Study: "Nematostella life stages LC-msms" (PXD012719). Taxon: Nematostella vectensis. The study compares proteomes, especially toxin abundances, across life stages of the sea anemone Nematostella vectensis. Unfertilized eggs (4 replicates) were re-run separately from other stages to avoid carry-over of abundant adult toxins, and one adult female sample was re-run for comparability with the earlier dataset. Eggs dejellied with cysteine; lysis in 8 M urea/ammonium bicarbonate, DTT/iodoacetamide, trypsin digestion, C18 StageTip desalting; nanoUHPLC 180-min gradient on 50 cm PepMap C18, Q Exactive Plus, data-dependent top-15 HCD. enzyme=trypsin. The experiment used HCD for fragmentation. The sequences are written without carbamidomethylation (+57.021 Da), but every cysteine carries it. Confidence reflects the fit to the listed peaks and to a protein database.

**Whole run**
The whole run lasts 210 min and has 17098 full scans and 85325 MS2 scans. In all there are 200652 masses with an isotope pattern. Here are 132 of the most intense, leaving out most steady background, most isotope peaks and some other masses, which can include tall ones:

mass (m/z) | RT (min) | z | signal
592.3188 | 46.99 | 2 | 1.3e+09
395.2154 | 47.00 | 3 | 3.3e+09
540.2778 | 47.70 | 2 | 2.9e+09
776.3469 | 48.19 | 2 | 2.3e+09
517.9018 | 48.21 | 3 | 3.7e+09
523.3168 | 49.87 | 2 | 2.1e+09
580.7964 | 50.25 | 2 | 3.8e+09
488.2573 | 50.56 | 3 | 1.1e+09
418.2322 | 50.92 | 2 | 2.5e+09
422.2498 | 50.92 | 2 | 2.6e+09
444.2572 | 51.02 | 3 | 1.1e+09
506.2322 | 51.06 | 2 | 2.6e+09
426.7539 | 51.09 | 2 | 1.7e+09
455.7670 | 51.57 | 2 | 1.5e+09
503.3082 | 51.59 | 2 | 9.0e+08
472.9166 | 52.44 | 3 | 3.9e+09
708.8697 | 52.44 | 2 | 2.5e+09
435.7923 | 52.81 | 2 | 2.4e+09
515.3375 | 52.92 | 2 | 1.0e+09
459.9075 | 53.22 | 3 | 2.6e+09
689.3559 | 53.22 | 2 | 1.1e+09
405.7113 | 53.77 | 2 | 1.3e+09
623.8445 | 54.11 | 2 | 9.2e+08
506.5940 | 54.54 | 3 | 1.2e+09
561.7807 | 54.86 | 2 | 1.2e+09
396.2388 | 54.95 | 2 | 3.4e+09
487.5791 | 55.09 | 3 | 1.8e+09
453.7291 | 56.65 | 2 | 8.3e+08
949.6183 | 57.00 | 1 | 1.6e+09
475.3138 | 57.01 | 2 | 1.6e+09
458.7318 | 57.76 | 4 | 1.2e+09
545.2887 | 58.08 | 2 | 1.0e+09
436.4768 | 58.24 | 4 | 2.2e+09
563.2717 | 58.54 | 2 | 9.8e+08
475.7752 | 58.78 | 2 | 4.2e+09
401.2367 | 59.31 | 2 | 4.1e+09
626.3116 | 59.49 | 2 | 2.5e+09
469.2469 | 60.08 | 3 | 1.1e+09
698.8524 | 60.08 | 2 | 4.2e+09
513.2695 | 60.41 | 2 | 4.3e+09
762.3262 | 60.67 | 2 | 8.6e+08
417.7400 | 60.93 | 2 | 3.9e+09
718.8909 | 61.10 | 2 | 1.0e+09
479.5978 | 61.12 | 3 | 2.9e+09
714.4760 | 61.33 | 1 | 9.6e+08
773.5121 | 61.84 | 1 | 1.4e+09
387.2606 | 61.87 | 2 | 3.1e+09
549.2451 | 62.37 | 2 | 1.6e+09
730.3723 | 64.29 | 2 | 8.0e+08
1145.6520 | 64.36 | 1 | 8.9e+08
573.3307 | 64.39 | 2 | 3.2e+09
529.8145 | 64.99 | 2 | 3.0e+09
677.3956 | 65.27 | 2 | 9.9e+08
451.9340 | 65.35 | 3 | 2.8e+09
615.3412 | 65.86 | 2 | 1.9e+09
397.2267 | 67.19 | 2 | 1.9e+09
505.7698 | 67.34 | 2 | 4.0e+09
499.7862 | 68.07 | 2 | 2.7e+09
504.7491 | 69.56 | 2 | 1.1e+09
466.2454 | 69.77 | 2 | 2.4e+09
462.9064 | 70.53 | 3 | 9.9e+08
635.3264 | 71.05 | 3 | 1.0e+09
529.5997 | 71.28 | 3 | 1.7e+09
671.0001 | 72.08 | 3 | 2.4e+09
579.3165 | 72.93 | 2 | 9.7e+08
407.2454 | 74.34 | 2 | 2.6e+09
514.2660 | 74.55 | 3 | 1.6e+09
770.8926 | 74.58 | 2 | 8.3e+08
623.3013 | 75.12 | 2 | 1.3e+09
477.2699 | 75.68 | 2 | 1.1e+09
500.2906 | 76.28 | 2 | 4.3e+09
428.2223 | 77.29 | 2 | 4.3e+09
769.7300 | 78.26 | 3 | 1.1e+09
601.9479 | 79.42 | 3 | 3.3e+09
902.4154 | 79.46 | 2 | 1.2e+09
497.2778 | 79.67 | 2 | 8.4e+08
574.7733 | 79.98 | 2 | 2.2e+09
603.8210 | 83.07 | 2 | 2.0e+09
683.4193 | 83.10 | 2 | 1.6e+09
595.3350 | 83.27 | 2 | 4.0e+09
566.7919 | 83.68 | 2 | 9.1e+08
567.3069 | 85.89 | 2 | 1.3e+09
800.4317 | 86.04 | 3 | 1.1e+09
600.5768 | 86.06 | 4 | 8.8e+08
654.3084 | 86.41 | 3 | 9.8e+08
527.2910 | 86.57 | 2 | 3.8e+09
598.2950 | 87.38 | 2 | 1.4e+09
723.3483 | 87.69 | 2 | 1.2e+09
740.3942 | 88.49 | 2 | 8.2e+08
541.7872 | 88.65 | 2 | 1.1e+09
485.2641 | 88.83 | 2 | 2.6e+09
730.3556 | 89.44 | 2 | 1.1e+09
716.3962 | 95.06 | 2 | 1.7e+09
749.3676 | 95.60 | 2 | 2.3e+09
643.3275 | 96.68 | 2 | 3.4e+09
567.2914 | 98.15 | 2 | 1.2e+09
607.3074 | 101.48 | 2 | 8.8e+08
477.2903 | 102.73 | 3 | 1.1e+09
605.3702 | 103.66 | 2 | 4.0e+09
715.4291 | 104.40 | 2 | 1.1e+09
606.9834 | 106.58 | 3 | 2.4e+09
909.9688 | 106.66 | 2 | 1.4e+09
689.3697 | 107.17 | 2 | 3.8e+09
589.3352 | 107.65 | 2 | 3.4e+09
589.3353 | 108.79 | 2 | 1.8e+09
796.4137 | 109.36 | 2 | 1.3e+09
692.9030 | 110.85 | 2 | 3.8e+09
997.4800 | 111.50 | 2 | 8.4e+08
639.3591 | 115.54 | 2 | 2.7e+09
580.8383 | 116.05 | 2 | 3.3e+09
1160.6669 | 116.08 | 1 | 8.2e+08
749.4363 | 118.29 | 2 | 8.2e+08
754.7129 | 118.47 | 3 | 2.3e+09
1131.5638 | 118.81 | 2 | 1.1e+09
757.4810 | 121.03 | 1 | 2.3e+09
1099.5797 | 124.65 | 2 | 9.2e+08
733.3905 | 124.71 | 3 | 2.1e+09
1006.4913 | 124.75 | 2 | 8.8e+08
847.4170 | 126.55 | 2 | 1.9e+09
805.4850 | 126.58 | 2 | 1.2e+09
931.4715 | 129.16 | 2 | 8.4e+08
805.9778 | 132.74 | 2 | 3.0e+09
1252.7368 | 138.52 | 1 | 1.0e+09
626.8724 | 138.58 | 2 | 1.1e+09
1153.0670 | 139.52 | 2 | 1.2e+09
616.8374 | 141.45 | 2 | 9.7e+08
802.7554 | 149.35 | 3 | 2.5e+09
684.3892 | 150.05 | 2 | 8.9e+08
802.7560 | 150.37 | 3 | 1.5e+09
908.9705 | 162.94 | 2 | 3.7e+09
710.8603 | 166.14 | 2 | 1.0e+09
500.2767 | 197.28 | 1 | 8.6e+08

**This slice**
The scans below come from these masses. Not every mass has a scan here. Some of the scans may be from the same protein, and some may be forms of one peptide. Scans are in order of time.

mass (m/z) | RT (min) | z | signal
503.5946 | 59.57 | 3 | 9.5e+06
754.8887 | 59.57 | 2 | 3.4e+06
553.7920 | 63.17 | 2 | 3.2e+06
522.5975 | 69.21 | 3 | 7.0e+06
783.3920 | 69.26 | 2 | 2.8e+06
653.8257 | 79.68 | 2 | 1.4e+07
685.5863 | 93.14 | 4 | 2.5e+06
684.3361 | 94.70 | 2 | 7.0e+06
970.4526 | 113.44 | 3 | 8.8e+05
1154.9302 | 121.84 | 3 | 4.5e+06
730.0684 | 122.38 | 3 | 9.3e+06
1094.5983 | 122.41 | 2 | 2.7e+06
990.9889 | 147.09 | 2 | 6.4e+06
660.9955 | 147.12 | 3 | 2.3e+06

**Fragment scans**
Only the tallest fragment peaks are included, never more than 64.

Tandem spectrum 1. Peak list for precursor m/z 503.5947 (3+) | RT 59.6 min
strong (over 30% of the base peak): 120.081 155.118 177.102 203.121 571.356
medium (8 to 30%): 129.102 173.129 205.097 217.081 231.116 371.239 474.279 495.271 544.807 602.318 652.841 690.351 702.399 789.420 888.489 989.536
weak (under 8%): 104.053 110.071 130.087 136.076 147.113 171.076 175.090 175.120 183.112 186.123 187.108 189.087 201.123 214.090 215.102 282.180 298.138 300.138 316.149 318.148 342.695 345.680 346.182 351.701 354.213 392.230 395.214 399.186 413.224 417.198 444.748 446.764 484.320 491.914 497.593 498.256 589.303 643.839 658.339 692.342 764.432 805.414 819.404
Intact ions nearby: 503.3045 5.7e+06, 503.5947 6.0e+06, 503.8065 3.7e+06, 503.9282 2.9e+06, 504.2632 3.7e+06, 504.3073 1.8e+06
Suggested sequence: GFTDVTVVTDKGNR
Confidence: 99%
Not ruled out: none
Protein: Ferroptosis suppressor protein 1 (NEMVEDRAFT_v1g164994, A7S0N6)
Annotated peaks: a2 (177.102); Imm-F (120.081); y7 (789.420); y6 (690.351); y12^2 (652.841); y9^2 (495.271); b2 (205.097); y4 (474.279); y10^2 (544.807); TD internal (217.081); y9 (989.536); y8 (888.489); VT-CO internal (173.129); y11^2 (602.318); y7^2 (395.214); y3 (346.182); VT internal (201.123); DV-CO internal (187.108); parent-H2O^3 (497.593); y1 (175.120); TDV internal (316.149); y5 (589.303); y8^2 (444.748); y6^2 (345.680); TDV-H2O internal (298.138); VT-H2O internal (183.112); TDVT internal (417.198); TD-CO internal (189.087); DV internal (215.102); y12-H2O^2 (643.839); KG internal (186.123)

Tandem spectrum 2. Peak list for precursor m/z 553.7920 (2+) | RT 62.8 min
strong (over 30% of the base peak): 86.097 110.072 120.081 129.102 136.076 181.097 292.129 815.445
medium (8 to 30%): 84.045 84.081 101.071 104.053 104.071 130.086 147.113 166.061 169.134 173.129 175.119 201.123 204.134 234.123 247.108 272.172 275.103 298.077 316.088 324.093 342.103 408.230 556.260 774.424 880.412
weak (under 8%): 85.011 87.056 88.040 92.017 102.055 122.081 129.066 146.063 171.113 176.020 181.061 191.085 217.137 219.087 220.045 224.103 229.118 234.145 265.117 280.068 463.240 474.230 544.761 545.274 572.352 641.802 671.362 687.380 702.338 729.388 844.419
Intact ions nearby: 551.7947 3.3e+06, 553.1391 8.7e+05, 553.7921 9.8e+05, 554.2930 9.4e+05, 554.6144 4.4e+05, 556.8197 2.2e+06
Suggested sequence: YQPTIDEIK
Confidence: 80%
Not ruled out: none
Protein: Phosphoglucomutase-2 (NEMVEDRAFT_v1g163252, A7RVP4), if the peptide is right
Annotated peaks: Imm-Y (136.076); Imm-L/I (86.097); y7 (815.445); y1-H2O (129.102); b2 (292.129); Imm-K-NH3 (84.081); Imm-Q (101.071); Imm-E-H2O (84.045); y1 (147.113); b2-NH3 (275.103); y1-NH3 (130.086); y7^2 (408.230); PTIDE internal (556.260); parent-NH3^2 (545.274); Imm-D (88.040); Imm-E (102.055)

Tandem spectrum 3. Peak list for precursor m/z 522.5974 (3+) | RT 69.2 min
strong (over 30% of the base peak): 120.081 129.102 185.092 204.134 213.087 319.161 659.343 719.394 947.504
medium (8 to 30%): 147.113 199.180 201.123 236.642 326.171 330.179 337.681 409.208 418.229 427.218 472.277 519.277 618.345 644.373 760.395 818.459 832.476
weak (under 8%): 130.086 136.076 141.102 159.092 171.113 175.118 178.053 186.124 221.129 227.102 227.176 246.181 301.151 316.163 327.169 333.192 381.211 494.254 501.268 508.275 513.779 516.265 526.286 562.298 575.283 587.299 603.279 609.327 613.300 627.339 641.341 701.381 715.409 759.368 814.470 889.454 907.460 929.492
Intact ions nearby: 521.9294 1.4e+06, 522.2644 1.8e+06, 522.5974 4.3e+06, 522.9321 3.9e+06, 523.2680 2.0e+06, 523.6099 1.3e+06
Suggested sequence: MKGENVFTPTQWK
Confidence: 99%
Not ruled out: none
Protein: Ferroptosis suppressor protein 1 (NEMVEDRAFT_v1g164994, A7S0N6)
Annotated peaks: Imm-F (120.081); y1-H2O (129.102); y5 (659.343); y1 (147.113); y6 (760.395); y5^2 (330.179); y1-NH3 (130.086); y2-NH3 (316.163); y2 (333.192); y7-H2O (889.454); Imm-W (159.092); y5-H2O (641.341); y4 (562.298); y7 (907.460)

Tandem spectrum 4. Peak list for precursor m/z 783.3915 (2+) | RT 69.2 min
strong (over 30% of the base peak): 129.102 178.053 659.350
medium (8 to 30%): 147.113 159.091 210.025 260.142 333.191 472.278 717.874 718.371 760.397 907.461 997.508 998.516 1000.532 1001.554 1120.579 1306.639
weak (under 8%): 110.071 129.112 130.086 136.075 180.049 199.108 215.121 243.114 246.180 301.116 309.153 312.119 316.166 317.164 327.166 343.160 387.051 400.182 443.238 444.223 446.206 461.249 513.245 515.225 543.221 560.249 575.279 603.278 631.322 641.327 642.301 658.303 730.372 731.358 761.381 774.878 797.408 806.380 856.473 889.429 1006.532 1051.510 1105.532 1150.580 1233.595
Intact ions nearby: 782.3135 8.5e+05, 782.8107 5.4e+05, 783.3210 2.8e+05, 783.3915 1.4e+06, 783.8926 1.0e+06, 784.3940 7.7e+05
The same neutral mass as scan 3, at another charge and at about the same time. The peaks in common include scan 3's y1, y2, y5, y6 and y7.
Suggested sequence: MKGENVFTPTQWK
Confidence: 99%
Not ruled out: none
Protein: Ferroptosis suppressor protein 1 (NEMVEDRAFT_v1g164994, A7S0N6)
Annotated peaks: y1-H2O (129.102); y5 (659.350); y7 (907.461); y11 (1306.639); y2 (333.191); b2 (260.142); y6 (760.397); Imm-W (159.091); y9 (1120.579); y12^2 isotope (718.371); y1 (147.113); y12^2 (717.874); PTQ internal (327.166); y8 (1006.532); y1-NH3 (130.086); ENV internal (343.160); parent-NH3^2 (774.878); b3 (317.164); y3-H2O (443.238); b11 (1233.595); b4 (446.206); PTQ-H2O internal (309.153); y3-NH3 (444.223); b8-H2O (889.429); b7 (806.380); y3 (461.249); b5-NH3 (543.221); b5 (560.249); GEN internal (301.116); GENV internal (400.182); b10 (1105.532); y2-NH3 (316.166); b2-NH3 (243.114); PTQW internal (513.245)

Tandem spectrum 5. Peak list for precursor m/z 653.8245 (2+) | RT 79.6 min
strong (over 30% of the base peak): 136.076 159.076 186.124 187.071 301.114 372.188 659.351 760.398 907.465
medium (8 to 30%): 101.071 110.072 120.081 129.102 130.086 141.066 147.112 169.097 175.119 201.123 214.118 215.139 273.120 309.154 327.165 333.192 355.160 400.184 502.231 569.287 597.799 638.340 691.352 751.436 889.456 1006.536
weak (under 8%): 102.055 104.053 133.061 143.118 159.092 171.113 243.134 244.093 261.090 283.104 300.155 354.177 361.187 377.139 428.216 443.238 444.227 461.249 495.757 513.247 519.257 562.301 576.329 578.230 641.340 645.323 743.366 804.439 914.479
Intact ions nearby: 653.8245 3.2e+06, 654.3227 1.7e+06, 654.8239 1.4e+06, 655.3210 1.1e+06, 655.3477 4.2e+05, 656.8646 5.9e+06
Compared with scan 4, this peptide measures about 259.13 Da lighter. Shared peaks include that scan's y1, y2, y3, y5, y6, y7 and y8. Shifted by that mass: scan 4's b4 to 187.071 (b2 here), b5 to 301.114 (b3 here).
Suggested sequence: GENVFTPTQWK
Confidence: 99%
Not ruled out: none
Protein: Ferroptosis suppressor protein 1 (NEMVEDRAFT_v1g164994, A7S0N6)
Annotated peaks: b3 (301.114); y7 (907.465); y5 (659.351); y6 (760.398); NV-CO internal (186.124); b2 (187.071); y6-NH3^2 (372.188); a2 (159.076); b4 (400.184); y2 (333.192); Imm-F (120.081); NV internal (214.118); y1 (147.112); y1-H2O (129.102); PTQ internal (327.165); y7-H2O (889.456); a3 (273.120); y8 (1006.536); Imm-Q (101.071); PTQ-H2O internal (309.154); y1-NH3 (130.086); EN internal (244.093); Imm-E (102.055); b3-H2O (283.104); y5-H2O (641.340); y3 (461.249); PTQW internal (513.247); y3-NH3 (444.227); Imm-W (159.092); y4 (562.301); TPT internal (300.155); y3-H2O (443.238); y6-NH3 (743.366); NVF internal (361.187); TPTQ internal (428.216)

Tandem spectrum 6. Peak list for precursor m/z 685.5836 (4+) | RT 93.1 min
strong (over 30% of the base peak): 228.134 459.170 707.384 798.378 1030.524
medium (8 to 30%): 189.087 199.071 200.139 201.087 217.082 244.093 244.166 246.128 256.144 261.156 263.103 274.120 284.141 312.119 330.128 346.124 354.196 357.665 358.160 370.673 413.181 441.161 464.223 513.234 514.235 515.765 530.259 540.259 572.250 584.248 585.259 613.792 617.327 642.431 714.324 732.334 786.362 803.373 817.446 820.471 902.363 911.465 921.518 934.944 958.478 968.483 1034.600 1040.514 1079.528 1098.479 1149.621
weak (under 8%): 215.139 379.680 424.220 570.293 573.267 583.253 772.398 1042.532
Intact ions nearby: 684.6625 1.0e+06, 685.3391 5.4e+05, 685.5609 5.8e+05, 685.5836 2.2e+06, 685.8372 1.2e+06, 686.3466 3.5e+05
Suggested sequence: CIKENSAPWETSWDLTLPQTHPK via the M+1 peak
Confidence: 90%
Not ruled out: none
Protein: Phosphoglucomutase-2 (NEMVEDRAFT_v1g163252, A7RVP4)
Annotated peaks: y6 (707.384); b7 (803.373); y8 (921.518); a2 (246.128); y6^2 (354.196); y7 (820.471); PWE internal (413.181); b6 (732.334); y16^2 (968.483); y2 (244.166); b4-NH3 (514.235); PQTH internal (464.223); b2 (274.120); y10 (1149.621); b6-H2O^2 (357.665); b6-NH3^2 (358.160); y9 (1034.600); b6-H2O (714.324)

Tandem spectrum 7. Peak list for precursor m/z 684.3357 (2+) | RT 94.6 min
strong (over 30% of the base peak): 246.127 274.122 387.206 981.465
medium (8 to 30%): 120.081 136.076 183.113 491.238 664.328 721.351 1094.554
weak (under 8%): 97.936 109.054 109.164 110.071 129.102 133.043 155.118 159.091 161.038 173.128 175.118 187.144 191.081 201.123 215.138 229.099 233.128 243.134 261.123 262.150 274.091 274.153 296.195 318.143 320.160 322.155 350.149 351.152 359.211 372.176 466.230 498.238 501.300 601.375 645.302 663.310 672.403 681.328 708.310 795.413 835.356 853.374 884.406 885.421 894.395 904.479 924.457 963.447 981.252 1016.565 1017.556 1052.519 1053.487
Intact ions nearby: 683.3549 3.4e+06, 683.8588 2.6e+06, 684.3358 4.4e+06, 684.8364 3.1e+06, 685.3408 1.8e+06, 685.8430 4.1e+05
Suggested sequence: CLIPYGPTFGDK
Confidence: 99%
Not ruled out: none
Protein: Ferroptosis suppressor protein 1 (NEMVEDRAFT_v1g164994, A7S0N6)
Annotated peaks: b2 (274.122); a2 (246.127); y9 (981.465); b3 (387.206); y7 (721.351); Imm-Y (136.076); y10 (1094.554); y9^2 (491.238); Imm-F (120.081); y6 (664.328); a3 (359.211); a1 (133.043); y4 (466.230); y1-H2O (129.102); PY-CO internal (233.128); PYGPTF internal (663.310); PY internal (261.123); PYG internal (318.143)

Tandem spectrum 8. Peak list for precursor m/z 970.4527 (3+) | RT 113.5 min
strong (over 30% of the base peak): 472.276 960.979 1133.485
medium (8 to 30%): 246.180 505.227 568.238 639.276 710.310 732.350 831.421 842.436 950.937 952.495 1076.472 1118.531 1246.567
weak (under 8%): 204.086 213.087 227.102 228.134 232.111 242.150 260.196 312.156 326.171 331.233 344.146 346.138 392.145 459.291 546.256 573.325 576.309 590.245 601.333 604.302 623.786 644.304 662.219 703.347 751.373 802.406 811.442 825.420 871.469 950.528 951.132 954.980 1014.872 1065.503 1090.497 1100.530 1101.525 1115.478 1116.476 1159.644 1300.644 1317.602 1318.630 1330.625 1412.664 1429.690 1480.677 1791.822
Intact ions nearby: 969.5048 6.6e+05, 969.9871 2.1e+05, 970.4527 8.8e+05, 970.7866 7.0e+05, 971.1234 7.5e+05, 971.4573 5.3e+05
Suggested sequence: VDEFLQVEGTPDVYAIGDCNNTPEVK
Confidence: 99%
Not ruled out: none
Protein: Ferroptosis suppressor protein 1 (NEMVEDRAFT_v1g164994, A7S0N6)
Annotated peaks: y10 (1133.485); y4 (472.276); y11 (1246.567); y2 (246.180); b6 (732.350); y9 (1076.472); b10 (1118.531); DEFL internal (505.227); b7 (831.421); y12 (1317.602); PDV internal (312.156); DEF internal (392.145); y10-NH3 (1116.476); y13 (1480.677); b13 (1429.690); b5 (604.302); PD internal (213.087); b10-NH3 (1101.525); b12 (1330.625); y10-H2O (1115.478); b10-H2O (1100.530); PEV internal (326.171); LQ internal (242.150); y11^2 (623.786); PDVYA internal (546.256); PE internal (227.102); y5 (573.325); b13-NH3 (1412.664); y16 (1791.822); QV internal (228.134); b3 (344.146)

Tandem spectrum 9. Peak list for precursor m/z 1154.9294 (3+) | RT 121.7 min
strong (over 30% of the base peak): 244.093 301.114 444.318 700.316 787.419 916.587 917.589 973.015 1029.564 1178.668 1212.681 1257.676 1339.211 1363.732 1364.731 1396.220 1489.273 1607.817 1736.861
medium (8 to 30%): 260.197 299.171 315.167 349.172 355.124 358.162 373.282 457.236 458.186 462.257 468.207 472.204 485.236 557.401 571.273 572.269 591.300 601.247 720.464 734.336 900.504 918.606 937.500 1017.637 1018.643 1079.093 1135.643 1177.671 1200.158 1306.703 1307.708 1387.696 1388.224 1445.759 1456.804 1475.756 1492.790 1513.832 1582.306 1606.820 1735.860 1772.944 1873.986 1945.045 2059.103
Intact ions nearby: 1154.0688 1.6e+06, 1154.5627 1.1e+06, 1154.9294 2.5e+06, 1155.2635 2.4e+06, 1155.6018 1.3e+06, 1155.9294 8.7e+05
Suggested sequence: LANGESVNYDELVIATGTTGPFPSKLPVEIDSK via the M+1 peak
Confidence: 99%
Not ruled out: none
Protein: Ferroptosis suppressor protein 1 (NEMVEDRAFT_v1g164994, A7S0N6)
Annotated peaks: y26^2 (1396.220); y7 (787.419); y28^2 (1489.273); y24^2 (1257.676); y20^2 (1029.564); y25^2 (1339.211); y19^2 (973.015); y11 (1212.681); NGE internal (301.114); y21^2 (1079.093); y13 (1456.804); b6 (572.269); y19 (1945.045); y27^2 (1445.759); y3 (349.172); y23^2 (1200.158); b5-NH3 (468.207); y18 (1873.986); y18^2 (937.500); y30^2 (1582.306); DEL internal (358.162); y8 (900.504); y22^2 (1135.643); y14 (1513.832); y17 (1772.944); y4 (462.257); y5 (591.300); b5 (485.236); b3 (299.171)

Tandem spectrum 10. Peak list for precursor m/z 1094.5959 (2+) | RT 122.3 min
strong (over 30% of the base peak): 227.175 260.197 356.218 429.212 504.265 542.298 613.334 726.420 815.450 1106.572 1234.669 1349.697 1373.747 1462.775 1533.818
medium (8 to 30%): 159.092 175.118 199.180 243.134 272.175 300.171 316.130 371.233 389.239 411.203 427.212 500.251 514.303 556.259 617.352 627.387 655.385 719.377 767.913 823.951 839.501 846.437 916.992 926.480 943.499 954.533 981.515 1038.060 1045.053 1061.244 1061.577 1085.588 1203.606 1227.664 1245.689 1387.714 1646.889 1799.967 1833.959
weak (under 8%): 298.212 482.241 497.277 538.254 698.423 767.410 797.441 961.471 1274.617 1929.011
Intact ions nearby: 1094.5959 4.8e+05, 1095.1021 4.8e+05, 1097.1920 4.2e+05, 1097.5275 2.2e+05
Suggested sequence: ILEWLALDKYQPTIDEIK
Confidence: 99%
Not ruled out: none
Protein: Phosphoglucomutase-2 (NEMVEDRAFT_v1g163252, A7RVP4)
Annotated peaks: y7 (815.450); y13 (1533.818); b4 (542.298); b11 (1373.747); y11 (1349.697); b3 (356.218); b6 (726.420); y12 (1462.775); y9 (1106.572); y4 (504.265); y10 (1234.669); b2 (227.175); y2 (260.197); LEW internal (429.212); y15^2 (916.992); y14 (1646.889); a2 (199.180); b5 (655.385); PTIDE internal (556.259); y3 (389.239); a4 (514.303); y16^2 (981.515); y8-NH3 (926.480); b10 (1245.689); WL internal (300.171); Imm-W (159.092); y8 (943.499); b7 (839.501); y3-H2O (371.233); y14^2 (823.951); b8 (954.533); a5 (627.387); EW internal (316.130); LE internal (243.134); parent-H2O^2 (1085.588); LEW-H2O internal (411.203); y17^2 (1038.060); EWLA internal (500.251); WL-CO internal (272.175); b10-H2O (1227.664); y5 (617.352); y13^2 isotope (767.913); b15 (1799.967); y7-H2O (797.441); y13^2 (767.410); a6 (698.423); b16 (1929.011); LAL internal (298.212)

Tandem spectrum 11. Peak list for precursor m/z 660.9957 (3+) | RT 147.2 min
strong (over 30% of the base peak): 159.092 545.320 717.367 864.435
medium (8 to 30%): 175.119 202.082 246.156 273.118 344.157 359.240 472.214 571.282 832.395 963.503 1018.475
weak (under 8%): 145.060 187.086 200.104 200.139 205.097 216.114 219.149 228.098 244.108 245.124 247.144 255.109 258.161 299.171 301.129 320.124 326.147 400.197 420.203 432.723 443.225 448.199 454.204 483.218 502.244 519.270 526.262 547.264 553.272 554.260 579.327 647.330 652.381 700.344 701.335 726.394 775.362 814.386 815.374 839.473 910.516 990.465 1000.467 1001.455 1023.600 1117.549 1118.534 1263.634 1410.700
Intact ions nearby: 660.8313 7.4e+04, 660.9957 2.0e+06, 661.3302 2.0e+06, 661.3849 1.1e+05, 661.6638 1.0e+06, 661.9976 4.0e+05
Suggested sequence: SGGAAQVFGGWVFGDWLAR
Confidence: 99%
Not ruled out: none
Protein: Ferroptosis suppressor protein 1 (NEMVEDRAFT_v1g164994, A7S0N6)
Annotated peaks: y7 (864.435); y6 (717.367); Imm-W (159.092); y4 (545.320); y8 (963.503); b11 (1018.475); y1 (175.119); b6 (472.214); b5 (344.157); b7 (571.282); b4 (273.118); b3 (202.082); b10 (832.395); y2 (246.156); y3 (359.240); VF-CO internal (219.149); FGGW internal (448.199); y7^2 (432.723); b10-H2O (814.386); GGW internal (301.129); AQV internal (299.171); b11-H2O (1000.467); FG internal (205.097); b12 (1117.549); y11 (1263.634); b11-NH3 (1001.455); b7-H2O (553.272); b7-NH3 (554.260); GW internal (244.108); FGD internal (320.124); b6-H2O (454.204); VF internal (247.144); b8-H2O (700.344); b2 (145.060); AQ internal (200.104); GGWV internal (400.197); a4 (245.124); b4-H2O (255.109); b10-NH3 (815.374); GW-CO internal (216.114); b5-H2O (326.147); y12 (1410.700)

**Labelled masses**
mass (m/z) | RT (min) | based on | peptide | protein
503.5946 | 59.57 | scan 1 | GFTDVTVVTDKGNR | Ferroptosis suppressor protein 1 (A7S0N6)
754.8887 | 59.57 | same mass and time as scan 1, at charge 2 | GFTDVTVVTDKGNR | Ferroptosis suppressor protein 1 (A7S0N6)
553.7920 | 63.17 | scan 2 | YQPTIDEIK (uncertain) | Phosphoglucomutase-2 (A7RVP4), if the peptide is right
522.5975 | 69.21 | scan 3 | MKGENVFTPTQWK | Ferroptosis suppressor protein 1 (A7S0N6)
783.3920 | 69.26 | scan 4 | MKGENVFTPTQWK | Ferroptosis suppressor protein 1 (A7S0N6)
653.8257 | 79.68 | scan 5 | GENVFTPTQWK | Ferroptosis suppressor protein 1 (A7S0N6)
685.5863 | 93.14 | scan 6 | CIKENSAPWETSWDLTLPQTHPK via the M+1 peak | Phosphoglucomutase-2 (A7RVP4)
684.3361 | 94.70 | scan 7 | CLIPYGPTFGDK | Ferroptosis suppressor protein 1 (A7S0N6)
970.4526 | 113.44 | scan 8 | VDEFLQVEGTPDVYAIGDCNNTPEVK | Ferroptosis suppressor protein 1 (A7S0N6)
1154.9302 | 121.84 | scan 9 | LANGESVNYDELVIATGTTGPFPSKLPVEIDSK via the M+1 peak | Ferroptosis suppressor protein 1 (A7S0N6)
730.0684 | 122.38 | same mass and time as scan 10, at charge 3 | ILEWLALDKYQPTIDEIK | Phosphoglucomutase-2 (A7RVP4)
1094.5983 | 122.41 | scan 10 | ILEWLALDKYQPTIDEIK | Phosphoglucomutase-2 (A7RVP4)
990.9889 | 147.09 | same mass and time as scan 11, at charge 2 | SGGAAQVFGGWVFGDWLAR | Ferroptosis suppressor protein 1 (A7S0N6)
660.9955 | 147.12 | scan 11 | SGGAAQVFGGWVFGDWLAR | Ferroptosis suppressor protein 1 (A7S0N6)

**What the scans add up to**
- Scans 1, 3, 4, 5, 7, 8, 9 and 11: 7 peptides of Ferroptosis suppressor protein 1 (NEMVEDRAFT_v1g164994, A7S0N6). These scans cover residues 16-27, 45-77, 170-183, 218-243, 286-304 and 306-318 of its 326 residues.
- Scans 6 and 10: 2 peptides of Phosphoglucomutase-2 (NEMVEDRAFT_v1g163252, A7RVP4). These scans cover residues 21-38 and 191-213 of its 612 residues. Scan 2 may belong here too.